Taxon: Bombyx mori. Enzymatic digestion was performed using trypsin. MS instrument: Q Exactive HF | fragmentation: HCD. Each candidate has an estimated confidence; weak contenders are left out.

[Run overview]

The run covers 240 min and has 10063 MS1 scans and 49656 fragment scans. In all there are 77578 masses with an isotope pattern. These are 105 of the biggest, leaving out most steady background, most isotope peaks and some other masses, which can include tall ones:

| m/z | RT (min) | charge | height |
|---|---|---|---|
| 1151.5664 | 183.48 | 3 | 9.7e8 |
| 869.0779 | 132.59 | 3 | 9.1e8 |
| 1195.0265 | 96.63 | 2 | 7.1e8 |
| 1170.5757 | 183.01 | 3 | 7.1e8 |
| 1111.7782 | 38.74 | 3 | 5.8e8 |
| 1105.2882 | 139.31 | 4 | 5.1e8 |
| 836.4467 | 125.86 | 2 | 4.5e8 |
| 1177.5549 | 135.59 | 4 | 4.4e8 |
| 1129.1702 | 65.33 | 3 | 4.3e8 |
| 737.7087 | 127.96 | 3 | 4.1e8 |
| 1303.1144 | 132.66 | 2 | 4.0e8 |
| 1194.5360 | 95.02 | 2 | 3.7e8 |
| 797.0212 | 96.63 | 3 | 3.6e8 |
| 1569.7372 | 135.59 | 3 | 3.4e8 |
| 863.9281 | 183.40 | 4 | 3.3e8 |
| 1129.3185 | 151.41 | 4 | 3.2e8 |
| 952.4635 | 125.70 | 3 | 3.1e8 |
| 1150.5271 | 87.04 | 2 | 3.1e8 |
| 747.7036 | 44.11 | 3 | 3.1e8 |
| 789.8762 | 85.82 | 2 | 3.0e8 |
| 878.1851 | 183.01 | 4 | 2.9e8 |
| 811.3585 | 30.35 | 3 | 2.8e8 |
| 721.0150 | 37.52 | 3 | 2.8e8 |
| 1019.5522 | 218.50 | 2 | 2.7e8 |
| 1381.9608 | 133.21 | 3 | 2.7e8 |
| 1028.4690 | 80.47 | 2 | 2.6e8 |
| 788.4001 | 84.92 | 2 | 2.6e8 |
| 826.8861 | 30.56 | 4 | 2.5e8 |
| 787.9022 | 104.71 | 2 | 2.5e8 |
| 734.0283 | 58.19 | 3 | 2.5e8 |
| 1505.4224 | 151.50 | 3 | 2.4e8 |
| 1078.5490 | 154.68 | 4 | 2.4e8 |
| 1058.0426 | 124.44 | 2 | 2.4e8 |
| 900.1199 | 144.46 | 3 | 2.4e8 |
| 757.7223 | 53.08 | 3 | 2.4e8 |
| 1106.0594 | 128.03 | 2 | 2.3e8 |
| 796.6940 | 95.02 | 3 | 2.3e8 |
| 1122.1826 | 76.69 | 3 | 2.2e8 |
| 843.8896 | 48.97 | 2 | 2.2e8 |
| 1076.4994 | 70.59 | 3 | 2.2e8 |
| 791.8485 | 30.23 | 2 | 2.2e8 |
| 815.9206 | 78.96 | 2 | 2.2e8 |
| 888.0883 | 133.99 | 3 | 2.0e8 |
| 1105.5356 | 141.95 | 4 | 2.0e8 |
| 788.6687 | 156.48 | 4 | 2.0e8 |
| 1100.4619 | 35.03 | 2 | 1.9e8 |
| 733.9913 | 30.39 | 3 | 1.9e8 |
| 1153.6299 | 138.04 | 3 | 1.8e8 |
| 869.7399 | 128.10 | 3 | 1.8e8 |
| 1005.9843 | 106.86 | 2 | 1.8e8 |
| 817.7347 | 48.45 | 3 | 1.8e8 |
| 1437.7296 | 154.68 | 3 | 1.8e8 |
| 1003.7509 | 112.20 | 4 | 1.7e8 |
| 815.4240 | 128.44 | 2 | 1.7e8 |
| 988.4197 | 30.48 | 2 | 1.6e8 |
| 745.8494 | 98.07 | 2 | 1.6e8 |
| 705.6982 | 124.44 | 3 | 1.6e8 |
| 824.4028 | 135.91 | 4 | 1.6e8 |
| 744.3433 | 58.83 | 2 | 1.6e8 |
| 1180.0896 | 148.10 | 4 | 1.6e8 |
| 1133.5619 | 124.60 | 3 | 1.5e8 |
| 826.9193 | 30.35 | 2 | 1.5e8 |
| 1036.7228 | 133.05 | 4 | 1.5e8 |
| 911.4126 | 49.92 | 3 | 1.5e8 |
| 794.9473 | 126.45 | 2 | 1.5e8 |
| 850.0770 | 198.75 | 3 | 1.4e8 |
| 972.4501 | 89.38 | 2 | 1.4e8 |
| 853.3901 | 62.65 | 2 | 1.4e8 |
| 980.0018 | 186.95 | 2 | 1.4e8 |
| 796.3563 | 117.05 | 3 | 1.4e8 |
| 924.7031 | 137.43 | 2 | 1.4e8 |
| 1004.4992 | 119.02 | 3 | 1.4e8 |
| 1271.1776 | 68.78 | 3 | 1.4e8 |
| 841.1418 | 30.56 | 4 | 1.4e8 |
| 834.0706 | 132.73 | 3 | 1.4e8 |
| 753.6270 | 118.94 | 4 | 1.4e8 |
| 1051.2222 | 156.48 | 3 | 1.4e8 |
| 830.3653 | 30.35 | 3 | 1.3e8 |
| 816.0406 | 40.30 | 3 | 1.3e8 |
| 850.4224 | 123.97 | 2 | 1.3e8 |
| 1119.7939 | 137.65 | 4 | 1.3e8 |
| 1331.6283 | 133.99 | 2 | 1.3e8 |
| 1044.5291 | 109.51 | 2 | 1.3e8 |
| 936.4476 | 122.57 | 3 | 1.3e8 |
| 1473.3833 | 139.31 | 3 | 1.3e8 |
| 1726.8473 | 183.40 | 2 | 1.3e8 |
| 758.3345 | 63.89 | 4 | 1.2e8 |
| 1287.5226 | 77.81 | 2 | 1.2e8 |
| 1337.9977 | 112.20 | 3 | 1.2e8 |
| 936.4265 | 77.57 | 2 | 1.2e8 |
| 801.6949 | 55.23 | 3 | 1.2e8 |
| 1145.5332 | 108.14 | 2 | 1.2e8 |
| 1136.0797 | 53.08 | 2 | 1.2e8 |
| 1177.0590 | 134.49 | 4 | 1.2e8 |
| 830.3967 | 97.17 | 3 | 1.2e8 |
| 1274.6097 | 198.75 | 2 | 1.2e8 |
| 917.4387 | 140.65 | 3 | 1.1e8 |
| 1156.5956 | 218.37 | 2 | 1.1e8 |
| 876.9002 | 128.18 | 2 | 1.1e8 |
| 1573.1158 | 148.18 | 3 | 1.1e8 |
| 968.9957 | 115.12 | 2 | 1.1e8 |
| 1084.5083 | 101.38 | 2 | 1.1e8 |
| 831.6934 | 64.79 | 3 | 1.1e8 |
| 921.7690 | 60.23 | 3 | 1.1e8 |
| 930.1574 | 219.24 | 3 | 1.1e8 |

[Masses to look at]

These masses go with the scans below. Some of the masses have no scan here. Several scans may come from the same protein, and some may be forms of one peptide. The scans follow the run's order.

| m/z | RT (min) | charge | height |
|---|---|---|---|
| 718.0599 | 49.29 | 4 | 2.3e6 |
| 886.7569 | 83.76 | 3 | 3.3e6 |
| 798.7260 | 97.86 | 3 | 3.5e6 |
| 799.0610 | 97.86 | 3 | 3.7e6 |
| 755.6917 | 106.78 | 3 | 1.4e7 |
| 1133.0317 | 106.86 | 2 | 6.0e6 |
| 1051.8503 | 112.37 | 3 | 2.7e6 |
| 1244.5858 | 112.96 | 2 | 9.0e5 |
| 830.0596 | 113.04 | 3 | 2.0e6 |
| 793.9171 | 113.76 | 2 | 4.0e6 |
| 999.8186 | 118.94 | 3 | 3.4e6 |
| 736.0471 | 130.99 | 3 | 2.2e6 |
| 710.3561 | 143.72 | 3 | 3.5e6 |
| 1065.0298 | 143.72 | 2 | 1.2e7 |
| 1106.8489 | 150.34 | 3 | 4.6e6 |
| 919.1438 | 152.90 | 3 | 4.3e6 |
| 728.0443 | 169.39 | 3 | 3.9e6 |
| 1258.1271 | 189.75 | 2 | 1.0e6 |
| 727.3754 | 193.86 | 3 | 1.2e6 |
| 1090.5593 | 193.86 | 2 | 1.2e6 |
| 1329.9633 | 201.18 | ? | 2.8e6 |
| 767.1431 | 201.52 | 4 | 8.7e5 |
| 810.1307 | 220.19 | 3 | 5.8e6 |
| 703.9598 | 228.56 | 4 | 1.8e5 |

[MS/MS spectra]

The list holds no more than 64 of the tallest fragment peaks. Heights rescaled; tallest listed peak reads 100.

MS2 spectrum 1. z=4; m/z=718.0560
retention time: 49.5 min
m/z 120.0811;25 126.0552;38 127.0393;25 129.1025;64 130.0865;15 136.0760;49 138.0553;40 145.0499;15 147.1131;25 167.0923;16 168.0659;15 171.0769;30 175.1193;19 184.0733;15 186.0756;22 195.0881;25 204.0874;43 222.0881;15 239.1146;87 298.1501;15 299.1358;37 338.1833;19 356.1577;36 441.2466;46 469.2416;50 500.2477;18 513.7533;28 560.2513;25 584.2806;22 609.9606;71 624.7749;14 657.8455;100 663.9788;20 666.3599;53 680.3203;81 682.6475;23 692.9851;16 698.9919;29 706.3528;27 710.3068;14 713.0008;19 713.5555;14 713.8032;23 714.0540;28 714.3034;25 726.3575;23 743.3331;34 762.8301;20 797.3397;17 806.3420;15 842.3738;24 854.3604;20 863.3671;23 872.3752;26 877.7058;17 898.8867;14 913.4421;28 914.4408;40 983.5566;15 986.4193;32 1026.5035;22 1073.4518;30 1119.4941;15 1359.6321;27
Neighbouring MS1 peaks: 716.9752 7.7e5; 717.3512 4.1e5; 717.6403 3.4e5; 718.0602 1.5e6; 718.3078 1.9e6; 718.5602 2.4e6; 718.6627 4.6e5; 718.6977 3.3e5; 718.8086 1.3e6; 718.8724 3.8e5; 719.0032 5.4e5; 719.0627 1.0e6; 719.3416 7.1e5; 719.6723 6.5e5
Fragment assignments: y1+ = 147.1131, y4+ = 500.2477, y6+ = 743.3331, y7+ = 872.3752, y8+ = 986.4193, y9+ = 1073.4518, y23+++ = 877.7058, b2+ = 239.1146, b3+ = 338.1833, b7+ = 710.3068, b11++ = 624.7749, b13++ = 762.8301, b14++ = 806.3420, b15++ = 863.3671, b16++ = 898.8867, y1-H2O+ = 129.1025, y1-NH3+ = 130.0865, y7-H2O+ = 854.3604, b14-H2O++ = 797.3397, precursor-H2O++++ = 713.5555, precursor-NH3++++ = 713.8032, immonium F = 120.0811, immonium Y = 136.0760, precursor-NH3++++ isotope = 714.0540, precursor-NH3++++ 2nd isotope = 714.3034
Possible identities:
- THVDDAAHTHYFESNASNENESHEK 99%
Protein: Thioredoxin domain-containing protein 11 (A0A8R1WH96)

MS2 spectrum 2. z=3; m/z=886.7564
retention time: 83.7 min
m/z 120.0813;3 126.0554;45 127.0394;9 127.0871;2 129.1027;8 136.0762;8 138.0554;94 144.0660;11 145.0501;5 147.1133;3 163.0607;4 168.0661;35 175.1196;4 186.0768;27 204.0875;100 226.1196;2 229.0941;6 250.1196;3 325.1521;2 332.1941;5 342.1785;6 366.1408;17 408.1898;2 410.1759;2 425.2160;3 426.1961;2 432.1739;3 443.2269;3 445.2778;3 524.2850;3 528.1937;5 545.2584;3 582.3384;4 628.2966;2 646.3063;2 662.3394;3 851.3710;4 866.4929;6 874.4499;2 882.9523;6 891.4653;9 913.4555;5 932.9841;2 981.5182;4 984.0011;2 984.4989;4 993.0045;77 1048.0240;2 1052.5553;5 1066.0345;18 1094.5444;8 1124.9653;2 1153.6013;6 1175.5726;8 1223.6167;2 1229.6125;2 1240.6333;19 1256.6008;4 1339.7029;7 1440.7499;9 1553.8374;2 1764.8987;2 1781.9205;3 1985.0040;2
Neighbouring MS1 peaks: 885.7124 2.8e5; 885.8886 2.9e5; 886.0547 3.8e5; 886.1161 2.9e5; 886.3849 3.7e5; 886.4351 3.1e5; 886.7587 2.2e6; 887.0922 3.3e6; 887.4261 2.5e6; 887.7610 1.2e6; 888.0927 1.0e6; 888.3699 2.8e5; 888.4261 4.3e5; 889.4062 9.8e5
Fragment assignments: y1+ = 147.1133, y3+ = 332.1941, y4+ = 445.2778, y5+ = 582.3384, y8+ = 866.4929, y9+ = 981.5182, y10+ = 1052.5553, y11+ = 1153.6013, y12+ = 1240.6333, y13+ = 1339.7029, y14+ = 1440.7499, y15+ = 1553.8374, b2+ = 229.0941, b3+ = 342.1785, b4+ = 443.2269, y1-H2O+ = 129.1027, y12-NH3+ = 1223.6167, b3-NH3+ = 325.1521, b4-H2O+ = 425.2160, b4-NH3+ = 426.1961, b5-H2O+ = 524.2850, ox HexNAc fragment = 138.0554, ox HexNAc fragment = 144.0660, ox HexNAc-2H2O = 168.0661, ox HexNAc-H2O = 186.0768, ox HexNAc = 204.0875, ox HexHexNAc = 366.1408, ox Hex2HexNAc = 528.1937, Y1+++ = 662.3394, Y0++ = 891.4653, Y1++ = 993.0045, Y1+Fuc++ = 1066.0345, Y2++ = 1094.5444, Y3++ = 1175.5726, Y4++ = 1256.6008, Y0+ = 1781.9205, Y1+ = 1985.0040
Possible identities:
- NN(HexNAc2Hex2Fuc1)LTVSTADGNLHINAK 90%
Protein: p50 protein (693016, Q17233)

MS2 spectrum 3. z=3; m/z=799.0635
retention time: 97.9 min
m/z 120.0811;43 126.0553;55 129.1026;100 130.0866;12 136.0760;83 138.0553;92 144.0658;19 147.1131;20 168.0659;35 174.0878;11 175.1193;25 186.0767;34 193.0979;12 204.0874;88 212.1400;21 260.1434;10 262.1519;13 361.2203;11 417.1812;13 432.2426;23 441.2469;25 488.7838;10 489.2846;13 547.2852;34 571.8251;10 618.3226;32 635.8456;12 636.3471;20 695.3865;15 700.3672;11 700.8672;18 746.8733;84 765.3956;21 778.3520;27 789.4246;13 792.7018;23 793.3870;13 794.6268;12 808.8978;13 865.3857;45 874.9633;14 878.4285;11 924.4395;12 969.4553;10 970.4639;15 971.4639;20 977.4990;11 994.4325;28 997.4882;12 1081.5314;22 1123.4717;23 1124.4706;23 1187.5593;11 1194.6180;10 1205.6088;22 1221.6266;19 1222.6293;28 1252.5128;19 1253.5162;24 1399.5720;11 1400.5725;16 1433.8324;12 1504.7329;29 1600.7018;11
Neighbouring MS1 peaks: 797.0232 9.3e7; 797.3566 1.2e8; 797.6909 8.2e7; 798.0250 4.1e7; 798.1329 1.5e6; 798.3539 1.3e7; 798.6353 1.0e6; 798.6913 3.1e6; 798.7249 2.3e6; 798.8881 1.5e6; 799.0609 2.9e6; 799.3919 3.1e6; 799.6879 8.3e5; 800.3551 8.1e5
Fragment assignments: y1+ = 175.1193, y2+ = 262.1519, y3+ = 361.2203, y5+ = 547.2852, y6+ = 618.3226, y7+ = 778.3520, y8+ = 865.3857, y9+ = 994.4325, y10+ = 1123.4717, y11+ = 1252.5128, y12+ = 1399.5720, b6+ = 695.3865, b8++ = 441.2469, b11++ = 635.8456, b12++ = 700.3672, b8-H2O++ = 432.2426, b9-H2O++ = 488.7838, immonium F = 120.0811, b9-H2O++ isotope = 489.2846, b11++ isotope = 636.3471, b12++ isotope = 700.8672, y10+ isotope = 1124.4706, y11+ isotope = 1253.5162, y12+ isotope = 1400.5725
Possible identities:
- KLQTSHVSLFEEESC(cam)AGEVSR picked at isotope +2 99%
Protein: Phosphotransferase (A0A8R2RB69)

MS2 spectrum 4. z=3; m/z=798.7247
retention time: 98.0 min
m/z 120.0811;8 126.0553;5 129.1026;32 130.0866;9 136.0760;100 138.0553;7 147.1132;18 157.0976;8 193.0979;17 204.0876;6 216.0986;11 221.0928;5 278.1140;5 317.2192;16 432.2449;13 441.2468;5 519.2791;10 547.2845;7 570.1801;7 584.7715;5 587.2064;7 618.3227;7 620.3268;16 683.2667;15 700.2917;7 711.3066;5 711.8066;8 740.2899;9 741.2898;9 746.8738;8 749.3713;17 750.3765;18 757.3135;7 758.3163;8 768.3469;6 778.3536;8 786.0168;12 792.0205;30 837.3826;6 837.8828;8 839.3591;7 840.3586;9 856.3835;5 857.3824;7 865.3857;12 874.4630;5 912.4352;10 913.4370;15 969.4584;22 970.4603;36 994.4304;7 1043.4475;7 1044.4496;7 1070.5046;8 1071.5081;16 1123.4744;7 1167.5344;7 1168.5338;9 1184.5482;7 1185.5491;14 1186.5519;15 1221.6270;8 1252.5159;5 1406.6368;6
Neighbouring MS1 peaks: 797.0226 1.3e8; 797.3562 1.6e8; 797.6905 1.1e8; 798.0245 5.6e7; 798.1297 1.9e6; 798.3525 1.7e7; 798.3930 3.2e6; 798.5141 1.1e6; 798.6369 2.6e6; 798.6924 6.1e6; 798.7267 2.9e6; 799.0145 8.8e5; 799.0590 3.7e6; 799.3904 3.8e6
Fragment assignments: y5+ = 547.2845, y6+ = 618.3227, y7+ = 778.3536, y8+ = 865.3857, y9+ = 994.4304, y10+ = 1123.4744, y11+ = 1252.5159, y12++ = 700.2917, b8++ = 441.2468, b8-H2O++ = 432.2449, immonium F = 120.0811
Possible identities:
- KLQTSHVSLFEEESC(cam)AGEVSR picked at isotope +1 90%
Protein: Phosphotransferase (A0A8R2RB69)

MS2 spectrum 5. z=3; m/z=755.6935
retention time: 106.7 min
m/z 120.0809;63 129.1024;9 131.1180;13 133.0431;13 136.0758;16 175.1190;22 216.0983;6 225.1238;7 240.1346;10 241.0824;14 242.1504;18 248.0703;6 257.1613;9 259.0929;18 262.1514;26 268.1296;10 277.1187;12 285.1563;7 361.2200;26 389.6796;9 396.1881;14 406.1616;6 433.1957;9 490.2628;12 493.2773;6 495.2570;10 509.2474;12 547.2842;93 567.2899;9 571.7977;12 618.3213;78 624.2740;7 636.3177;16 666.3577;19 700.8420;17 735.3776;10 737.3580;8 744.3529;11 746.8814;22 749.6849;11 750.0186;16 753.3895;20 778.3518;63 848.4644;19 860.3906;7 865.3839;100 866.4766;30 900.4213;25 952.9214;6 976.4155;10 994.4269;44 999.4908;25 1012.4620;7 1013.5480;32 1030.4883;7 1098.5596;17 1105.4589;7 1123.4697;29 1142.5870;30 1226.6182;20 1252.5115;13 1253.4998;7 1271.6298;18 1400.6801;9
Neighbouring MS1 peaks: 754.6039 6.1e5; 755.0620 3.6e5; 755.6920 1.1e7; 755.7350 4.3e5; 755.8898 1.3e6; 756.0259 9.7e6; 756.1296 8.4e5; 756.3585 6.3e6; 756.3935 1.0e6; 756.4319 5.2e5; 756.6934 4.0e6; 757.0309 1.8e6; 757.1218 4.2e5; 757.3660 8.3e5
Fragment assignments: y1+ = 175.1190, y2+ = 262.1514, y3+ = 361.2200, y4+ = 490.2628, y5+ = 547.2842, y6+ = 618.3213, y7+ = 778.3518, y7++ = 389.6796, y8+ = 865.3839, y8++ = 433.1957, y9+ = 994.4269, y10+ = 1123.4697, y11+ = 1252.5115, y18++ = 1012.4620, b2+ = 242.1504, b5+ = 567.2899, b6+ = 666.3577, b7+ = 753.3895, b8+ = 866.4766, b9+ = 1013.5480, b10+ = 1142.5870, b10++ = 571.7977, b11+ = 1271.6298, b11++ = 636.3177, b12+ = 1400.6801, b12++ = 700.8420, b13++ = 744.3529, b17++ = 952.9214, y9-H2O+ = 976.4155, y10-H2O+ = 1105.4589, b2-NH3+ = 225.1238, b7-H2O+ = 735.3776, b8-H2O+ = 848.4644, precursor-H2O+++ = 749.6849, precursor-NH3+++ = 750.0186, internal EE-H2O = 241.0824, internal SC(cam) = 248.0703, internal EE = 259.0929, internal FE = 277.1187, internal FEE = 406.1616, immonium F = 120.0809, immonium C(cam) = 133.0431
Possible identities:
- LQTSHVSLFEEESC(cam)AGEVSR 99%
Protein: Phosphotransferase (A0A8R2RB69)

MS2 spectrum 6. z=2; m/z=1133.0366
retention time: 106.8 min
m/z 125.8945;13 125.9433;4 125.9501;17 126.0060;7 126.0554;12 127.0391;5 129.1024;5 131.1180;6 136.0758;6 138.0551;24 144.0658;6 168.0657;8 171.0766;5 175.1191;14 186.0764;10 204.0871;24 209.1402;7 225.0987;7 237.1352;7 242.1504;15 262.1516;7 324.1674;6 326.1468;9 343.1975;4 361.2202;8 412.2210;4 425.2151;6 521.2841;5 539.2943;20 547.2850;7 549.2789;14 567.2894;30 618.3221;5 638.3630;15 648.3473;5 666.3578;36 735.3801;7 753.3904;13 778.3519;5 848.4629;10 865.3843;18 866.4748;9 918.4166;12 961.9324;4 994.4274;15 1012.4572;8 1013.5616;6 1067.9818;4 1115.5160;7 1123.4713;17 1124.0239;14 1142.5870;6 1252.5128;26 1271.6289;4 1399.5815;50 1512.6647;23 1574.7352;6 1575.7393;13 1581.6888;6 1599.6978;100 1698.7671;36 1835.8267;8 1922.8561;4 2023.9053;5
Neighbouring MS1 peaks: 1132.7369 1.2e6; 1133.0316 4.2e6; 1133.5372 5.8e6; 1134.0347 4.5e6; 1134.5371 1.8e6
Same neutral mass as scan 5, in a different charge state and at about the same time. Recurring here: that scan's y5+, y6+, y7+, y8+, y9+, y10+, y11+ and y18++.
Fragment assignments: y1+ = 175.1191, y2+ = 262.1516, y3+ = 361.2202, y5+ = 547.2850, y6+ = 618.3221, y7+ = 778.3519, y8+ = 865.3843, y9+ = 994.4274, y10+ = 1123.4713, y11+ = 1252.5128, y12+ = 1399.5815, y13+ = 1512.6647, y14+ = 1599.6978, y15+ = 1698.7671, y16+ = 1835.8267, y16++ = 918.4166, y17+ = 1922.8561, y17++ = 961.9324, y18+ = 2023.9053, y18++ = 1012.4572, b2+ = 242.1504, b3+ = 343.1975, b5+ = 567.2894, b6+ = 666.3578, b7+ = 753.3904, b8+ = 866.4748, b10+ = 1142.5870, b11+ = 1271.6289, y14-H2O+ = 1581.6888, y19-NH3++ = 1067.9818, b4-H2O+ = 412.2210, b5-H2O+ = 549.2789, b6-H2O+ = 648.3473, b7-H2O+ = 735.3801, b8-H2O+ = 848.4629, a5+ = 539.2943, a6+ = 638.3630, precursor-H2O++ = 1124.0239, internal HV-CO = 209.1402, internal SH = 225.0987, internal HV = 237.1352, internal SHV = 324.1674, internal TSH = 326.1468, internal TSHV = 425.2151
Possible identities:
- LQTSHVSLFEEESC(cam)AGEVSR 99%
Protein: Phosphotransferase (A0A8R2RB69)

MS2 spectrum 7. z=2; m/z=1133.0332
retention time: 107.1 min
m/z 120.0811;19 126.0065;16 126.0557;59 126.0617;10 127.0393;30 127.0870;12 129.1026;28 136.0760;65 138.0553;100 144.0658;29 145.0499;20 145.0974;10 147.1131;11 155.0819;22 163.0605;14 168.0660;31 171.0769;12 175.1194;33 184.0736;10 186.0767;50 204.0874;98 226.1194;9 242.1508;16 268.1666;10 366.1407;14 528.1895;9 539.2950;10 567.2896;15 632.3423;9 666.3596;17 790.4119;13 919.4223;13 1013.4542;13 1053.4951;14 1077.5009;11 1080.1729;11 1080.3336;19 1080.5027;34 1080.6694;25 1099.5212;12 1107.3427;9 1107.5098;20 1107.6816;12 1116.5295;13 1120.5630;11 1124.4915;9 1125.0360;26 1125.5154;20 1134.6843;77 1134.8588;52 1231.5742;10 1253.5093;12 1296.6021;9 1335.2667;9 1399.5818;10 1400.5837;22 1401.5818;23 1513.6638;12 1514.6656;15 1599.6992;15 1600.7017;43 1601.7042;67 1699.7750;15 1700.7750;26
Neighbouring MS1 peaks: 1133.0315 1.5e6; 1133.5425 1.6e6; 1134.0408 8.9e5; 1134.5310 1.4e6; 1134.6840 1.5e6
The same precursor as scan 6 and at about the same time. The peaks in common include that scan's b2+, b5+, b6+, y1+, y12+ and y14+.
Fragment assignments: y1+ = 175.1194, y12+ = 1399.5818, y14+ = 1599.6992, b2+ = 242.1508, b5+ = 567.2896, b6+ = 666.3596, b15-H2O+ = 1700.7750, a5+ = 539.2950, immonium F = 120.0811
Possible identities:
- LQTSHVSLFEEESC(cam)AGEVSR 90%
Protein: Phosphotransferase (A0A8R2RB69)

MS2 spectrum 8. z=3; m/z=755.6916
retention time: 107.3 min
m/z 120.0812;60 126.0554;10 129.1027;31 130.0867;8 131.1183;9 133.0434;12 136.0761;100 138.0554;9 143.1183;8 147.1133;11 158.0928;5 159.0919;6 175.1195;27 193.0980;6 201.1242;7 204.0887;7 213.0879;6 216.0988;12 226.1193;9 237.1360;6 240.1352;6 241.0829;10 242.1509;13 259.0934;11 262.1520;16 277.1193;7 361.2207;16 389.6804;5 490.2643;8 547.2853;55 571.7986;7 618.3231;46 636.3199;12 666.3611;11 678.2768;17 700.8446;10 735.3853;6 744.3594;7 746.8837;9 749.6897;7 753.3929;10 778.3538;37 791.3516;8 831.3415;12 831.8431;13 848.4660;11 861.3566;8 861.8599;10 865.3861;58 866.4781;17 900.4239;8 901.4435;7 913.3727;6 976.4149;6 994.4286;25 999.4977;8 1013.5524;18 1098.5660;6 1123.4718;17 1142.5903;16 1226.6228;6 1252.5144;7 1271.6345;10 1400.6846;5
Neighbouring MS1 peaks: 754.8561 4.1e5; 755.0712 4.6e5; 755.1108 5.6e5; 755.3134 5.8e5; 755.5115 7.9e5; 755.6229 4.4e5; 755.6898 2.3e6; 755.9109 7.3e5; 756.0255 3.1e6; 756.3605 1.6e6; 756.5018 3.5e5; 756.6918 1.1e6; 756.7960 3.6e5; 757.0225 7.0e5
The same neutral mass as scan 7, in a different charge state and at about the same time. Shared peaks include scan 7's b2+, b6+ and y1+.
Fragment assignments: y1+ = 175.1195, y2+ = 262.1520, y3+ = 361.2207, y4+ = 490.2643, y5+ = 547.2853, y6+ = 618.3231, y7+ = 778.3538, y7++ = 389.6804, y8+ = 865.3861, y9+ = 994.4286, y10+ = 1123.4718, y11+ = 1252.5144, b2+ = 242.1509, b6+ = 666.3611, b7+ = 753.3929, b8+ = 866.4781, b9+ = 1013.5524, b10+ = 1142.5903, b10++ = 571.7986, b11+ = 1271.6345, b11++ = 636.3199, b12+ = 1400.6846, b12++ = 700.8446, b13++ = 744.3594, y1-NH3+ = 158.0928, y9-H2O+ = 976.4149, y14-H2O++ = 791.3516, b7-H2O+ = 735.3853, b8-H2O+ = 848.4660, precursor-H2O+++ = 749.6897, internal SL = 201.1242, internal HV = 237.1360, internal EE-H2O = 241.0829, internal EE = 259.0934, internal FE = 277.1193, immonium F = 120.0812, immonium C(cam) = 133.0434
Possible identities:
- LQTSHVSLFEEESC(cam)AGEVSR 99%
Protein: Phosphotransferase (A0A8R2RB69)

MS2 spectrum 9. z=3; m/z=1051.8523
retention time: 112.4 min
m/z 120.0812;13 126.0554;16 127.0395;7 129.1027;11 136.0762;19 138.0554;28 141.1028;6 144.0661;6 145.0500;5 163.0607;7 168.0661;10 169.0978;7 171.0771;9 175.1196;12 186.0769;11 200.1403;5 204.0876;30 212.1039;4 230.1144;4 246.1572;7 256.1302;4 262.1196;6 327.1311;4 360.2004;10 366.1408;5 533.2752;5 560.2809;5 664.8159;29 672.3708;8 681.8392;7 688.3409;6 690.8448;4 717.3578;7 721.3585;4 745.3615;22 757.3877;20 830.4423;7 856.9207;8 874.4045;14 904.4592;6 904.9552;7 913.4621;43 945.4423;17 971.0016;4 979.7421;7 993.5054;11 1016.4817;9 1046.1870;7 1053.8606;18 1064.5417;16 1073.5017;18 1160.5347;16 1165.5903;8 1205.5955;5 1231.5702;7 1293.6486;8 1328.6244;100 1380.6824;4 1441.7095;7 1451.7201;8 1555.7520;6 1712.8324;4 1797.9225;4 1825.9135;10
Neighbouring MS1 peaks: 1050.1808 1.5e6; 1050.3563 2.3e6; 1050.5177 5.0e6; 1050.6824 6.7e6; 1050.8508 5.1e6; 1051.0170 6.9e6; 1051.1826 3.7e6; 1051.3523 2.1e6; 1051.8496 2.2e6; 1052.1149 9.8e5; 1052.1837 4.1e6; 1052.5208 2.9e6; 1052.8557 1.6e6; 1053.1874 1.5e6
Fragment assignments: y1+ = 175.1196, y2+ = 246.1572, y4+ = 360.2004, y6+ = 560.2809, y8+ = 688.3409, y9+ = 745.3615, y10+ = 874.4045, y11+ = 945.4423, y12+ = 1016.4817, y13+ = 1073.5017, y14+ = 1160.5347, y15+ = 1231.5702, y16+ = 1328.6244, y16++ = 664.8159, y17+ = 1441.7095, y17++ = 721.3585, y18+ = 1555.7520, b6+ = 672.3708, b8+ = 830.4423, b9+ = 993.5054, b10+ = 1064.5417, b11+ = 1165.5903, b12+ = 1293.6486, b13+ = 1380.6824, b13++ = 690.8448, b14+ = 1451.7201, b16+ = 1712.8324, b16++ = 856.9207, b17+ = 1825.9135, b17++ = 913.4621, b13-H2O++ = 681.8392, b14-H2O++ = 717.3578, b17-H2O++ = 904.4592, b17-NH3++ = 904.9552, a17+ = 1797.9225, internal PA-CO = 141.1028, internal PA = 169.0978, internal TQ-H2O = 212.1039, internal TQ = 230.1144, internal PAS = 256.1302, internal FN = 262.1196, immonium F = 120.0812, immonium Y = 136.0762
Possible identities:
- RLVTSDGTYATQSAFNLPASGAAEGGAAEGGAR 99%
Protein: Coatomer subunit beta (100379188, A0A8R2M0I2)

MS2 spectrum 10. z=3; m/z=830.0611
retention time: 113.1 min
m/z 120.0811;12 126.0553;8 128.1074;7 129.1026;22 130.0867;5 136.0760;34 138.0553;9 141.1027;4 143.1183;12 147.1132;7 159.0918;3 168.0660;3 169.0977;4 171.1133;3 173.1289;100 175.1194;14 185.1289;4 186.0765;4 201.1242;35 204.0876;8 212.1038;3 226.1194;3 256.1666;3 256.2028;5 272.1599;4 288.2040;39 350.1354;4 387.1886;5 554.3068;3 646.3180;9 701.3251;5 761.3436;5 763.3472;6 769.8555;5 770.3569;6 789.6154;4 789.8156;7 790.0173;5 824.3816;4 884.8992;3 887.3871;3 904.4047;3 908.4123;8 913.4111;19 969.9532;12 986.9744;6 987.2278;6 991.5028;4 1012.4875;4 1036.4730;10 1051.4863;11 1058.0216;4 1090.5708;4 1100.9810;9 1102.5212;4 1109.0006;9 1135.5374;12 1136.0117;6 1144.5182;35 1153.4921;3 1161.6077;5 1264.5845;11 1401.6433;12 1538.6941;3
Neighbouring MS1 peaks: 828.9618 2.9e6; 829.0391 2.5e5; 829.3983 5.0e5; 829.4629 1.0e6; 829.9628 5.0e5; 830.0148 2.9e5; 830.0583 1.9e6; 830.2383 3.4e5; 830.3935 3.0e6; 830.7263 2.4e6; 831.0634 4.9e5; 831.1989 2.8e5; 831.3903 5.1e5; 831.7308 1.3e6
Fragment assignments: y1+ = 175.1194, y2+ = 288.2040, y5+ = 646.3180, y6+ = 761.3436, y7+ = 908.4123, y8+ = 1036.4730, y9+ = 1135.5374, y10+ = 1264.5845, y11+ = 1401.6433, y11++ = 701.3251, y12+ = 1538.6941, y12++ = 769.8555, y14++ = 884.8992, y15++ = 913.4111, y16++ = 969.9532, y17++ = 1051.4863, y18++ = 1109.0006, y19++ = 1144.5182, y19+++ = 763.3472, b2+ = 201.1242, b3+ = 272.1599, b4+ = 387.1886, b19++ = 1100.9810, y15-H2O++ = 904.4047, y19-NH3++ = 1136.0117, a2+ = 173.1289, precursor-NH3+++ = 824.3816, internal VA-CO = 143.1183, internal VA = 171.1133, internal ADY = 350.1354, immonium F = 120.0811, immonium Y = 136.0760, y12++ isotope = 770.3569
Possible identities:
- TVADYLGTEHHEVQFDENDIR 99%
Protein: Asparagine synthetase [glutamine-hydrolyzing] (692995, Q2L9S5)

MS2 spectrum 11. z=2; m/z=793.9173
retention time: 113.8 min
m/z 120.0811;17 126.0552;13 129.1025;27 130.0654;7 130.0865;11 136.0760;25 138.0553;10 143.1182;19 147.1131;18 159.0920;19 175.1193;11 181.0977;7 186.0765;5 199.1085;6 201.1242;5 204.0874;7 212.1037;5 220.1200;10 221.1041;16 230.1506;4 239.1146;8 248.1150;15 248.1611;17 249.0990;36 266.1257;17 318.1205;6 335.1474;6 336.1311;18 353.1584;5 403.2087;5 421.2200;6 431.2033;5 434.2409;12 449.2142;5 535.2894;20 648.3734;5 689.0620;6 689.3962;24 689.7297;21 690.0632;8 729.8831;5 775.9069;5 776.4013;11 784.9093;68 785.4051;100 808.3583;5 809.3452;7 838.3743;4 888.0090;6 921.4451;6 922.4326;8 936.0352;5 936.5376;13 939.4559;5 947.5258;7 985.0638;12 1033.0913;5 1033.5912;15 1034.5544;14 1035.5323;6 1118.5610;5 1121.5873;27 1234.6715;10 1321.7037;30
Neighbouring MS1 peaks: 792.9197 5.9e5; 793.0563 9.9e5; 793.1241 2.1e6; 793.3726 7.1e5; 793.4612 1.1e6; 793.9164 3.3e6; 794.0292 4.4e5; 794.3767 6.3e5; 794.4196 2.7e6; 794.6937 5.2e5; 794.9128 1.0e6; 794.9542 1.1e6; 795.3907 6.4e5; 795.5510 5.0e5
Fragment assignments: y1+ = 147.1131, y2+ = 248.1611, y3+ = 434.2409, y4+ = 535.2894, y5+ = 648.3734, y8+ = 947.5258, y9+ = 1034.5544, y10+ = 1121.5873, y11+ = 1234.6715, y12+ = 1321.7037, y13++ = 729.8831, b2+ = 266.1257, b3+ = 353.1584, b9+ = 939.4559, y1-H2O+ = 129.1025, y1-NH3+ = 130.0865, y2-H2O+ = 230.1506, b2-H2O+ = 248.1150, b2-NH3+ = 249.0990, b3-H2O+ = 335.1474, b3-NH3+ = 336.1311, b4-NH3+ = 449.2142, b8-H2O+ = 808.3583, b8-NH3+ = 809.3452, b9-H2O+ = 921.4451, b9-NH3+ = 922.4326, precursor-H2O++ = 784.9093, precursor-NH3++ = 785.4051, internal SI = 201.1242, immonium W = 159.0920
Possible identities:
- QHSISSGELITWTK 99%
Protein: Phosphotransferase (A0A8R2RB69)

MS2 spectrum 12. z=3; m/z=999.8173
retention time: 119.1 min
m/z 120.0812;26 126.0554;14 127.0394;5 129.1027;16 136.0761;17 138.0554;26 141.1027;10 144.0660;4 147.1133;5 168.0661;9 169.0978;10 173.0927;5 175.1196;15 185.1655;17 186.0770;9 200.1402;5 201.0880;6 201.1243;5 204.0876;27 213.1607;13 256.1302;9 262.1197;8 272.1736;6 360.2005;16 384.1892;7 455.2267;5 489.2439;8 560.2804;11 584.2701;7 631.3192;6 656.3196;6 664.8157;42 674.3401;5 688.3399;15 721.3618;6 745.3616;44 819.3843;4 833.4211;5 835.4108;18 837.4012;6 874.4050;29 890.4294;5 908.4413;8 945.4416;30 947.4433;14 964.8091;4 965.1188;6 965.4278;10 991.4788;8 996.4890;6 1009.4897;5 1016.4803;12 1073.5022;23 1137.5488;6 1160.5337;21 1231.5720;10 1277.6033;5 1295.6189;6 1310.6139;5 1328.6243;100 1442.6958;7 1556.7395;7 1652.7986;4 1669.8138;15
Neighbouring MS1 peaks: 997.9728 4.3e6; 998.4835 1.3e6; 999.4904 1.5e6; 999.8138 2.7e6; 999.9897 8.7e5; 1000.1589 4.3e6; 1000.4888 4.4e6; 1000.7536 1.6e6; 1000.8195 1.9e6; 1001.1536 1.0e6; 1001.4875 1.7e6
Against scan 9, the neutral mass is about 156.10 Da lighter. The peaks in common include scan 9's y11+, y12+, y13+, y14+, y15+, y16+, y16++ and y17++. Moved by the same mass: that scan's b8+ to 674.3401 (b7+ here), b9+ to 837.4012 (b8+ here), b10+ to 908.4413 (b9+ here), b11+ to 1009.4897 (b10+ here), b12+ to 1137.5488 (b11+ here).
Fragment assignments: y1+ = 175.1196, y4+ = 360.2005, y5+ = 489.2439, y6+ = 560.2804, y7+ = 631.3192, y8+ = 688.3399, y9+ = 745.3616, y10+ = 874.4050, y11+ = 945.4416, y12+ = 1016.4803, y13+ = 1073.5022, y14+ = 1160.5337, y15+ = 1231.5720, y16+ = 1328.6243, y16++ = 664.8157, y17++ = 721.3618, b2+ = 213.1607, b7+ = 674.3401, b8+ = 837.4012, b9+ = 908.4413, b10+ = 1009.4897, b11+ = 1137.5488, b13+ = 1295.6189, b14+ = 1442.6958, b15+ = 1556.7395, b16+ = 1669.8138, y16-H2O+ = 1310.6139, b8-H2O+ = 819.3843, b9-H2O+ = 890.4294, b10-H2O+ = 991.4788, b13-H2O+ = 1277.6033, b16-NH3+ = 1652.7986, a2+ = 185.1655, internal PA-CO = 141.1027, internal PA = 169.0978, internal AT = 173.0927, internal AE = 201.0880, internal VT = 201.1243, internal PAS = 256.1302, internal FN = 262.1197, internal PASGA = 384.1892, internal PASGAA = 455.2267, immonium F = 120.0812, immonium Y = 136.0761
Possible identities:
- LVTSDGTYATQSAFNLPASGAAEGGAAEGGAR 99%
Protein: Coatomer subunit beta (100379188, A0A8R2M0I2)

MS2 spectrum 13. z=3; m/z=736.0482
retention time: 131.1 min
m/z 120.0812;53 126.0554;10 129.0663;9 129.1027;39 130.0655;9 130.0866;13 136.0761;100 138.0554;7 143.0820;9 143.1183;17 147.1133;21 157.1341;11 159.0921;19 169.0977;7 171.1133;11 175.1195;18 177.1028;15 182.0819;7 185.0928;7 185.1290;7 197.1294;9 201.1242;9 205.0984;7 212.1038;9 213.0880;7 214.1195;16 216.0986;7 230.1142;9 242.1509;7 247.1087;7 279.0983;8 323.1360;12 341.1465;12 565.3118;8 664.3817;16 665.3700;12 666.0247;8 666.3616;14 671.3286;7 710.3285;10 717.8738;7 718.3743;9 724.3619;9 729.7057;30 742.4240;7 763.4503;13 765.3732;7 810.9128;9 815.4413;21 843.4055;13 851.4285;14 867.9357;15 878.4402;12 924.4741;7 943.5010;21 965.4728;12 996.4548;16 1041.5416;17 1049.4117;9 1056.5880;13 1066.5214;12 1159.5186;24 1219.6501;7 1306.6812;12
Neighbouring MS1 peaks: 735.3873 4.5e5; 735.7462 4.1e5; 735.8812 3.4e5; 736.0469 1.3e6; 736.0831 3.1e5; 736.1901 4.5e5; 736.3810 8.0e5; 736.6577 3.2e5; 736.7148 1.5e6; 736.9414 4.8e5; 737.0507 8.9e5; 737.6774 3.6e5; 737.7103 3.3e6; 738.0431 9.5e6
Fragment assignments: y1+ = 147.1133, y6+ = 665.3700, y8+ = 851.4285, y9+ = 965.4728, y10+ = 1066.5214, b6+ = 565.3118, b7+ = 664.3817, b8+ = 763.4503, b10+ = 1041.5416, y1-H2O+ = 129.1027, y1-NH3+ = 130.0866, immonium F = 120.0812, immonium Y = 136.0761
Possible identities:
- GTHGVIVVYDVTNGESFANVK 90%
Protein: Ras-related protein Rab-35 (A0A8R2AJV6)

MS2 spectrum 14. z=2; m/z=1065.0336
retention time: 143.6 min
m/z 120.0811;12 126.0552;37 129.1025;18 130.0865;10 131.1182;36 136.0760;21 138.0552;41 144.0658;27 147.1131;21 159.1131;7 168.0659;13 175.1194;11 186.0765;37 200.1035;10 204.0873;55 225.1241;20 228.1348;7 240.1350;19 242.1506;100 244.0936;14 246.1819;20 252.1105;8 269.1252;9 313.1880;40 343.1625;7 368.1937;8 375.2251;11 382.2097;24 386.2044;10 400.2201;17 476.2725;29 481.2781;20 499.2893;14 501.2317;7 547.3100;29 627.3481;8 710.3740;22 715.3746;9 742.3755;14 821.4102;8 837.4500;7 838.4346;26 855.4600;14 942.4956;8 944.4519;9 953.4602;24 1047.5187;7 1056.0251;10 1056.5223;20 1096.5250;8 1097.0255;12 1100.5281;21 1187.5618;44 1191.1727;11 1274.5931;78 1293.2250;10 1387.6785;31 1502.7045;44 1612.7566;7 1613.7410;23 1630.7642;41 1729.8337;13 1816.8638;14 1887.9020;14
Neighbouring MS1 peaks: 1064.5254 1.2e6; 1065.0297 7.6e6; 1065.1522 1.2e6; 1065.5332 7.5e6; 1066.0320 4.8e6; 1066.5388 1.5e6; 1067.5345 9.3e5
Fragment assignments: y1+ = 147.1131, y2+ = 246.1819, y3+ = 375.2251, y4+ = 476.2725, y5+ = 547.3100, y6+ = 710.3740, y7+ = 838.4346, y8+ = 953.4602, y9+ = 1100.5281, y10+ = 1187.5618, y11+ = 1274.5931, y12+ = 1387.6785, y13+ = 1502.7045, y14+ = 1630.7642, y15+ = 1729.8337, y16+ = 1816.8638, y17+ = 1887.9020, y17++ = 944.4519, b2+ = 242.1506, b3+ = 313.1880, b4+ = 400.2201, b5+ = 499.2893, b6+ = 627.3481, b7+ = 742.3755, b8+ = 855.4600, b9+ = 942.4956, y1-H2O+ = 129.1025, y1-NH3+ = 130.0865, y7-NH3+ = 821.4102, y14-H2O+ = 1612.7566, y14-NH3+ = 1613.7410, b2-NH3+ = 225.1241, b4-H2O+ = 382.2097, b5-H2O+ = 481.2781, b8-H2O+ = 837.4500, precursor-H2O++ = 1056.0251, precursor-NH3++ = 1056.5223, internal QA = 200.1035, internal VQ = 228.1348, internal QD = 244.0936, internal VQD = 343.1625, internal QASV = 386.2044, immonium F = 120.0811, immonium Y = 136.0760
Possible identities:
- LQASVQDLSSFDQYATEVK 99%
Protein: ATPase V1 complex subunit H C-terminal domain-containing protein (733031, A0A8R2M4V1)

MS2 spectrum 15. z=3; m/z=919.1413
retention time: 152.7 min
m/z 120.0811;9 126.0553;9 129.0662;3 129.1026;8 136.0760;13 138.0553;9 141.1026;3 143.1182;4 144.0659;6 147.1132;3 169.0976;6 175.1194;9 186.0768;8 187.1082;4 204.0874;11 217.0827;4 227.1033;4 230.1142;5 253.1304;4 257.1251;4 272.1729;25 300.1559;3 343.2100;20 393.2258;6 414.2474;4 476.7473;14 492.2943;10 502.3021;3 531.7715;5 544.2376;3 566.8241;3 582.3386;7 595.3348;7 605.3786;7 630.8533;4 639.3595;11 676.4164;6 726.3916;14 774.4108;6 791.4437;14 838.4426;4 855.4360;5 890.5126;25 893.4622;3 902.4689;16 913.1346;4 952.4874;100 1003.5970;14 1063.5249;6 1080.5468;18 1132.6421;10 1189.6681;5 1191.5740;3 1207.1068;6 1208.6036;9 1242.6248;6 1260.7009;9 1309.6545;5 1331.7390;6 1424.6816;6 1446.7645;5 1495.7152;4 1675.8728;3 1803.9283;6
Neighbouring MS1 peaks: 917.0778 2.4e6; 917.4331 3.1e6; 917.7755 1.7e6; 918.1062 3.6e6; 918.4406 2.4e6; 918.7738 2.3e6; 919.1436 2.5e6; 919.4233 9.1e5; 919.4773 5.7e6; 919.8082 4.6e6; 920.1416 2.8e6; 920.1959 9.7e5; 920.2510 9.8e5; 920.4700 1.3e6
Fragment assignments: y1+ = 175.1194, y2+ = 272.1729, y3+ = 343.2100, y4+ = 414.2474, y6+ = 582.3386, y7+ = 639.3595, y8+ = 726.3916, y9+ = 855.4360, y10+ = 952.4874, y10++ = 476.7473, y11+ = 1080.5468, y12+ = 1208.6036, y13+ = 1309.6545, y14+ = 1424.6816, y15+ = 1495.7152, b4+ = 393.2258, b5+ = 492.2943, b6+ = 605.3786, b7+ = 676.4164, b8+ = 791.4437, b9+ = 890.5126, b10+ = 1003.5970, b10++ = 502.3021, b11+ = 1132.6421, b11++ = 566.8241, b12+ = 1189.6681, b12++ = 595.3348, b13+ = 1260.7009, b13++ = 630.8533, b14+ = 1331.7390, b15+ = 1446.7645, b16++ = 774.4108, b17+ = 1675.8728, b17++ = 838.4426, b18+ = 1803.9283, b18++ = 902.4689, b25++ = 1207.1068, b26++ = 1242.6248, y11-NH3+ = 1063.5249, y11-H2O++ = 531.7715, y12-NH3+ = 1191.5740, b18-H2O++ = 893.4622, precursor-H2O+++ = 913.1346, internal GA = 129.0662, internal PA-CO = 141.1026, internal PA = 169.0976, internal DT = 217.0827, internal PE = 227.1033, internal TQ = 230.1142, internal QQ = 257.1251, internal LAD = 300.1559
Possible identities:
- AALHVLADVIEGAADTQQPESGPAAAPR 99%
Protein: Coatomer subunit beta (100379188, A0A8R2M0I2)

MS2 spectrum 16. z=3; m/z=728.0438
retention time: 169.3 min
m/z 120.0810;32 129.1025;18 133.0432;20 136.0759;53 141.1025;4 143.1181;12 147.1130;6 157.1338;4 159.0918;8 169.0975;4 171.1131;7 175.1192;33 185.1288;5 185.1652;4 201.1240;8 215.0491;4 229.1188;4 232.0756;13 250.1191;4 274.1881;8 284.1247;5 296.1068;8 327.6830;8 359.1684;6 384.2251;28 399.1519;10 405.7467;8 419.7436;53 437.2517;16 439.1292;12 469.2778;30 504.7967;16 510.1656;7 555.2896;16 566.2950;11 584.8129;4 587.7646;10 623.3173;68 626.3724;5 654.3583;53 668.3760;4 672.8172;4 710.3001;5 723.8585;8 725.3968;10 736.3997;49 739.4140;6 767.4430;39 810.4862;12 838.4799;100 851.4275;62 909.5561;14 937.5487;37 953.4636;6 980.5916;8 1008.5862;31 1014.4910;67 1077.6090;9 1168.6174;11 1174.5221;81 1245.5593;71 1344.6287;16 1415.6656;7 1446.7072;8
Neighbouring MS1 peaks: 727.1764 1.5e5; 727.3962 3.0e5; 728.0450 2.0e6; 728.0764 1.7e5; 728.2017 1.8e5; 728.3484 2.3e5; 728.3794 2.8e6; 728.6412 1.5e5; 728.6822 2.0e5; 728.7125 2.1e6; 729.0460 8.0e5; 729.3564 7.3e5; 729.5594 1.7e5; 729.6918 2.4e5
Fragment assignments: y1+ = 175.1192, y2+ = 274.1881, y3+ = 437.2517, y4+ = 566.2950, y5+ = 623.3173, y6+ = 736.3997, y7+ = 851.4275, y8+ = 1014.4910, y9+ = 1174.5221, y9++ = 587.7646, y10+ = 1245.5593, y11+ = 1344.6287, y11++ = 672.8172, y12+ = 1415.6656, b3+ = 359.1684, b5+ = 555.2896, b6+ = 654.3583, b6++ = 327.6830, b7+ = 767.4430, b7++ = 384.2251, b8+ = 838.4799, b8++ = 419.7436, b9+ = 937.5487, b9++ = 469.2778, b10+ = 1008.5862, b10++ = 504.7967, b11+ = 1168.6174, b11++ = 584.8129, b13+ = 1446.7072, b13++ = 723.8585, a8+ = 810.4862, a9+ = 909.5561, a10+ = 980.5916, internal AV-CO = 143.1181, internal LA-CO = 157.1338, internal AV = 171.1131, internal LA = 185.1288, internal DI-CO = 201.1240, internal DI = 229.1188, internal AC(cam) = 232.0756, internal C(cam)YD = 439.1292, internal AC(cam)YD = 510.1656, immonium C(cam) = 133.0432, immonium Y = 136.0759
Possible identities:
- SRDPVVLAVAC(cam)YDIGEYVR 99%
Protein: ATPase V1 complex subunit H C-terminal domain-containing protein (733031, A0A8R2M4V1)

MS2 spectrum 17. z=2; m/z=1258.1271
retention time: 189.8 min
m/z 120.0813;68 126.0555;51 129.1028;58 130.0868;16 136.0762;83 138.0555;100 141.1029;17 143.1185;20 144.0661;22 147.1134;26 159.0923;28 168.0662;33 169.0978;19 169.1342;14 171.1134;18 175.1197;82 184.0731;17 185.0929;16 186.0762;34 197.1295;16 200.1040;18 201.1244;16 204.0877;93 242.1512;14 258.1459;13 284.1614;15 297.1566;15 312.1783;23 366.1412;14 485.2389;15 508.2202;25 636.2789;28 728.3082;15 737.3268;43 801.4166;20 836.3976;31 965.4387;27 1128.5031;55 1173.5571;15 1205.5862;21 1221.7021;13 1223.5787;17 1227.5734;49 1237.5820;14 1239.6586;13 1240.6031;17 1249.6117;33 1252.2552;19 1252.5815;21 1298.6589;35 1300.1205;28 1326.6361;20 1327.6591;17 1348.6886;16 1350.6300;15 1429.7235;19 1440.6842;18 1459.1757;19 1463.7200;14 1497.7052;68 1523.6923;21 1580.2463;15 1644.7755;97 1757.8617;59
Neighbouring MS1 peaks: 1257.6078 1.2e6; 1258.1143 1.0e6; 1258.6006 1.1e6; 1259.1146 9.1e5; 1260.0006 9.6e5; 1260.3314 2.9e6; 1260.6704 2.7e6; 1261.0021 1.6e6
Fragment assignments: y1+ = 175.1197, y4+ = 508.2202, y6+ = 636.2789, y7+ = 737.3268, y8+ = 836.3976, y9+ = 965.4387, y10+ = 1128.5031, y11+ = 1227.5734, y12+ = 1326.6361, y13+ = 1440.6842, y14+ = 1497.7052, y15+ = 1644.7755, y16+ = 1757.8617, b2+ = 171.1134, b3+ = 258.1459, a2+ = 143.1185, precursor-NH3++ = 1249.6117, internal VT = 201.1244, immonium F = 120.0813, immonium Y = 136.0762
Possible identities:
- VASTENGVIFGNVVYEVTGASMDR 99%
Protein: Coatomer subunit beta (100379188, A0A8R2M0I2)

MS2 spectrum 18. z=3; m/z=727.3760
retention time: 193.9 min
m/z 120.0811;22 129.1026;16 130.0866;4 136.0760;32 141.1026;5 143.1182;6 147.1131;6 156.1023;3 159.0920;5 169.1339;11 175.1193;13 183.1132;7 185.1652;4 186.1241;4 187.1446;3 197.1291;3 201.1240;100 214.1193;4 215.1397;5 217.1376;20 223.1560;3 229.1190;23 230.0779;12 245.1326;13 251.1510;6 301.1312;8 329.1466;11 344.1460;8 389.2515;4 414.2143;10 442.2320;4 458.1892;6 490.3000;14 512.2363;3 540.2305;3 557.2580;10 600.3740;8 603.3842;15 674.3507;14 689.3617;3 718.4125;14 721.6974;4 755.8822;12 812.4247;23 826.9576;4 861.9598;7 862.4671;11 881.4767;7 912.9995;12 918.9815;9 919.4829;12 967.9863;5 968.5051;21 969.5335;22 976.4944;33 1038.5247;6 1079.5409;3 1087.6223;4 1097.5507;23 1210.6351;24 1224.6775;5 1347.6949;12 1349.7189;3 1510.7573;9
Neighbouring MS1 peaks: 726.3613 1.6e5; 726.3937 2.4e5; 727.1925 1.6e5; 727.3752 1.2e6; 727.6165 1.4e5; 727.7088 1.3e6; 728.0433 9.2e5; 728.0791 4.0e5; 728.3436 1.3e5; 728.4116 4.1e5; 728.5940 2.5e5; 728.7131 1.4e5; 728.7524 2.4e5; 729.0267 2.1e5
Fragment assignments: y1+ = 175.1193, y3+ = 389.2515, y4+ = 490.3000, y5+ = 603.3842, y6+ = 718.4125, y7+ = 881.4767, y8+ = 968.5051, y9+ = 1097.5507, y10+ = 1210.6351, y11+ = 1347.6949, y11++ = 674.3507, y12+ = 1510.7573, y12++ = 755.8822, y13++ = 812.4247, y14++ = 861.9598, y15++ = 918.9815, y16++ = 976.4944, b2+ = 229.1190, b3+ = 344.1460, b4+ = 458.1892, b5+ = 557.2580, y3-H2O++ = 186.1241, y9-H2O+ = 1079.5409, y16-NH3++ = 967.9863, b5-NH3+ = 540.2305, a2+ = 201.1240, precursor-NH3+++ = 721.6974, internal IT-CO = 187.1446, internal IT-H2O = 197.1291, internal NV = 214.1193, internal IT = 215.1397, internal HL-CO = 223.1560, internal DN = 230.0779, internal HL = 251.1510, internal YH = 301.1312, internal DNV = 329.1466, internal IYH = 414.2143, internal LDNV = 442.2320, immonium Y = 136.0760, y14++ isotope = 862.4671, y15++ isotope = 919.4829
Possible identities:
- DLDNVIYHLESYDITTIR 99%
Protein: Asparagine synthetase [glutamine-hydrolyzing] (692995, Q2L9S5)

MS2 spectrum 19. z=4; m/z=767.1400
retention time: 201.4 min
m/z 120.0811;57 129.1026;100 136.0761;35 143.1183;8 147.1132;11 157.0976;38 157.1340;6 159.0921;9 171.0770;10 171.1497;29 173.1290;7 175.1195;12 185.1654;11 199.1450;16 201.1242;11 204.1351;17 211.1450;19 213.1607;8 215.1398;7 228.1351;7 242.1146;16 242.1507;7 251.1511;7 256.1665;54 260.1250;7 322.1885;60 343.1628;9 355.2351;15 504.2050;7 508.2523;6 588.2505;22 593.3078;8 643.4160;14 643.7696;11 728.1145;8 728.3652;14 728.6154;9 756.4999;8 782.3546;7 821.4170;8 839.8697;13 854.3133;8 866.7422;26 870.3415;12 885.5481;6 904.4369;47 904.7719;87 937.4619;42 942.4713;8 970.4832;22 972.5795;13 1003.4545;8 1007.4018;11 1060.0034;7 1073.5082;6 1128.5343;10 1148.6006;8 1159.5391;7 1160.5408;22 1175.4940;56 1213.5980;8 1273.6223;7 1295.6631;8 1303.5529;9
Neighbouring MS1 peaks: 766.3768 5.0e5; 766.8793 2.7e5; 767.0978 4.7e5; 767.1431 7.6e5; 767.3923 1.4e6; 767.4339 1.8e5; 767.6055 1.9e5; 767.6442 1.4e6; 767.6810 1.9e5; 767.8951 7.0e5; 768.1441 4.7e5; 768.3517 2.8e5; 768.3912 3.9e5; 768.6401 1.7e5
Fragment assignments: y1+ = 175.1195, y2+ = 322.1885, y4+ = 508.2523, y7+ = 870.3415, y8+ = 1007.4018, y8++ = 504.2050, y10+ = 1175.4940, y10++ = 588.2505, y11+ = 1303.5529, y13++ = 782.3546, y14++ = 839.8697, y17++ = 1003.4545, y18++ = 1060.0034, y19++ = 1128.5343, y22+++ = 866.7422, y23+++ = 904.4369, y24+++ = 937.4619, y25+++ = 970.4832, y25++++ = 728.1145, b2+ = 157.0976, b3+ = 256.1665, b4+ = 355.2351, y11-NH3++ = 643.7696, a2+ = 129.1026, internal VV-CO = 171.1497, internal VL-CO = 185.1654, internal VV = 199.1450, internal VL = 213.1607, internal LN = 228.1351, internal IQ = 242.1507, internal IH = 251.1511, internal LND = 343.1628, immonium F = 120.0811, y25++++ isotope = 728.3652, y25++++ 2nd isotope = 728.6154, y23+++ isotope = 904.7719
Possible identities:
- GVVVLNDIHIDIVDFIQPAHC(cam)SDADFR 99%
Protein: Coatomer subunit beta (100379188, A0A8R2M0I2)

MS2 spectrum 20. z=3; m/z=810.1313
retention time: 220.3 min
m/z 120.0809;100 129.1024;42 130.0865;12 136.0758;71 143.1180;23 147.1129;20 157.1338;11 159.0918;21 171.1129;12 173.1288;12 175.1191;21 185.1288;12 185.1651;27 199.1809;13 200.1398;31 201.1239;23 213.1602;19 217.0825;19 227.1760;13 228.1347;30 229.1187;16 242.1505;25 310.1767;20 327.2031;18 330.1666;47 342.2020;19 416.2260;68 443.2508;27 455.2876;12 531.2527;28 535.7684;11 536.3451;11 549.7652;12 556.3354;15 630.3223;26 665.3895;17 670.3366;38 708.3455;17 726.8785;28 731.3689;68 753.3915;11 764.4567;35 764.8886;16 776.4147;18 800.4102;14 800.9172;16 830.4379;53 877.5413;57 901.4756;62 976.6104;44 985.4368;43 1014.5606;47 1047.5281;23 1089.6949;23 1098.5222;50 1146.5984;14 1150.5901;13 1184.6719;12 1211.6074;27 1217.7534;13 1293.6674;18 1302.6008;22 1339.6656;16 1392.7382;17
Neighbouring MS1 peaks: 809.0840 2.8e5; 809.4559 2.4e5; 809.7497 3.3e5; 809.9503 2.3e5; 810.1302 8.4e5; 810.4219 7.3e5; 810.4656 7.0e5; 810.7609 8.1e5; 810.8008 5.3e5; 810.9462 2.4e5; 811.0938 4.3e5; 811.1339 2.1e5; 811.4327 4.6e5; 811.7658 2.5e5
Fragment assignments: y1+ = 147.1129, y2+ = 310.1767, y4+ = 536.3451, y5+ = 665.3895, y6+ = 764.4567, y7+ = 877.5413, y8+ = 976.6104, y9+ = 1089.6949, y10+ = 1217.7534, b2+ = 229.1187, b9+ = 985.4368, b10+ = 1098.5222, b10++ = 549.7652, b11+ = 1211.6074, b12+ = 1339.6656, b12++ = 670.3366, b13++ = 726.8785, b14++ = 776.4147, y1-H2O+ = 129.1024, y1-NH3+ = 130.0865, a2+ = 201.1239, internal LV-CO = 185.1651, internal IL-CO = 199.1809, internal LV = 213.1602, internal IL = 227.1760, internal LQ = 242.1505, internal DIL = 342.2020, internal IVEL = 455.2876, immonium F = 120.0809, immonium Y = 136.0758
Possible identities:
- LDNVHSFGDILQLVIVELIYK 99%
Protein: Coatomer subunit beta (100379188, A0A8R2M0I2)

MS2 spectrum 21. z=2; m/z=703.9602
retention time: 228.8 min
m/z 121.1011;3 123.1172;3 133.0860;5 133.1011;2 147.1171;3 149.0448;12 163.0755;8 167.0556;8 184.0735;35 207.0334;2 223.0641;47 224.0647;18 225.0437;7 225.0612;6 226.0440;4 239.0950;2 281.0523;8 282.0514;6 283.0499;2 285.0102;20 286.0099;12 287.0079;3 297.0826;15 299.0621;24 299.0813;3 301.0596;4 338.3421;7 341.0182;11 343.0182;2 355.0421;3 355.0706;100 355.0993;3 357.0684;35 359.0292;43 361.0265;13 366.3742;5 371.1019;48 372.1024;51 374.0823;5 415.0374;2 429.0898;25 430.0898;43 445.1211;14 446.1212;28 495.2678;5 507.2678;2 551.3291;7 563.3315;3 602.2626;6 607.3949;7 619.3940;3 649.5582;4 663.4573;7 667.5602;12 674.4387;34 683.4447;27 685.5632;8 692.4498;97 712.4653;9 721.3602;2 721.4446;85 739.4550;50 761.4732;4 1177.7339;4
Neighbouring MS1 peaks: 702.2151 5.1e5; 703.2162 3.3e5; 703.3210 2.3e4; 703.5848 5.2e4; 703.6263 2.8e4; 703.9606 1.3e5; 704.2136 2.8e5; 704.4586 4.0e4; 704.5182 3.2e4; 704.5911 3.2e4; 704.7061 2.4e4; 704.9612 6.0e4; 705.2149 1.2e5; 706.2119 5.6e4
Fragment assignments: none
Possible identities: not identified

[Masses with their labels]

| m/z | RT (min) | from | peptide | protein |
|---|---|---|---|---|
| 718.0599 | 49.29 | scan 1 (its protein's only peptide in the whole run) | THVDDAAHTHYFESNASNENESHEK | Thioredoxin domain-containing protein 11 (A0A8R1WH96) (rests on one peptide) |
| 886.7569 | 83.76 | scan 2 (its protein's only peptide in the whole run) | NN(HexNAc2Hex2Fuc1)LTVSTADGNLHINAK | p50 protein (Q17233) (rests on one peptide) |
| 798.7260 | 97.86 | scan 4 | KLQTSHVSLFEEESC(cam)AGEVSR picked at isotope +1 | Phosphotransferase (A0A8R2RB69) |
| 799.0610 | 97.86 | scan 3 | KLQTSHVSLFEEESC(cam)AGEVSR picked at isotope +2 | Phosphotransferase (A0A8R2RB69) |
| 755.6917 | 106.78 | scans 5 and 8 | LQTSHVSLFEEESC(cam)AGEVSR | Phosphotransferase (A0A8R2RB69) |
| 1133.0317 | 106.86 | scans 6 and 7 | LQTSHVSLFEEESC(cam)AGEVSR | Phosphotransferase (A0A8R2RB69) |
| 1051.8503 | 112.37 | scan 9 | RLVTSDGTYATQSAFNLPASGAAEGGAAEGGAR | Coatomer subunit beta (A0A8R2M0I2) |
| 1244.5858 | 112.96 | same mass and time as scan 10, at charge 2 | TVADYLGTEHHEVQFDENDIR | Asparagine synthetase [glutamine-hydrolyzing] (Q2L9S5) |
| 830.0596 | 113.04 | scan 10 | TVADYLGTEHHEVQFDENDIR | Asparagine synthetase [glutamine-hydrolyzing] (Q2L9S5) |
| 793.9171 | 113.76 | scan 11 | QHSISSGELITWTK | Phosphotransferase (A0A8R2RB69) |
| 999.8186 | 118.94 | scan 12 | LVTSDGTYATQSAFNLPASGAAEGGAAEGGAR | Coatomer subunit beta (A0A8R2M0I2) |
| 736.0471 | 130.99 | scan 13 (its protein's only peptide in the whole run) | GTHGVIVVYDVTNGESFANVK | Ras-related protein Rab-35 (A0A8R2AJV6) (rests on one peptide) |
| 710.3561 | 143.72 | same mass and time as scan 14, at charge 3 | LQASVQDLSSFDQYATEVK | ATPase V1 complex subunit H C-terminal domain-containing protein (A0A8R2M4V1) |
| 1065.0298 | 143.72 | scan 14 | LQASVQDLSSFDQYATEVK | ATPase V1 complex subunit H C-terminal domain-containing protein (A0A8R2M4V1) |
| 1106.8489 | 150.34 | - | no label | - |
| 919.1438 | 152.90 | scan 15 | AALHVLADVIEGAADTQQPESGPAAAPR | Coatomer subunit beta (A0A8R2M0I2) |
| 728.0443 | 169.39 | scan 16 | SRDPVVLAVAC(cam)YDIGEYVR | ATPase V1 complex subunit H C-terminal domain-containing protein (A0A8R2M4V1) |
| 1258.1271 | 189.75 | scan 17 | VASTENGVIFGNVVYEVTGASMDR | Coatomer subunit beta (A0A8R2M0I2) |
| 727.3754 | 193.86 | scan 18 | DLDNVIYHLESYDITTIR | Asparagine synthetase [glutamine-hydrolyzing] (Q2L9S5) |
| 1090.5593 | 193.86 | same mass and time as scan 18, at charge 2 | DLDNVIYHLESYDITTIR | Asparagine synthetase [glutamine-hydrolyzing] (Q2L9S5) |
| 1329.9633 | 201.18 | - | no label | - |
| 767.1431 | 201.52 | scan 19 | GVVVLNDIHIDIVDFIQPAHC(cam)SDADFR | Coatomer subunit beta (A0A8R2M0I2) |
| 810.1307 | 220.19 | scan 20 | LDNVHSFGDILQLVIVELIYK | Coatomer subunit beta (A0A8R2M0I2) |
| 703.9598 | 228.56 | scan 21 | no label | - |

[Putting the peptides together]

- Scans 3, 4, 5, 6, 7, 8 and 11: 3 peptides of Phosphotransferase (A0A8R2RB69). These scans cover residues 185-198 and 354-374 of its 490 residues.
- Scans 9, 12, 15, 17, 19 and 20: 6 peptides of Coatomer subunit beta (100379188, A0A8R2M0I2). These scans cover residues 213-233, 475-535 and 787-837 of its 957 residues.
- Scans 10 and 18: 2 peptides of Asparagine synthetase [glutamine-hydrolyzing] (692995, Q2L9S5). These scans cover residues 299-319 and 321-338 of its 551 residues.
- Scans 14 and 16: 2 peptides of ATPase V1 complex subunit H C-terminal domain-containing protein (733031, A0A8R2M4V1). These scans cover residues 398-416 and 457-475 of its 544 residues.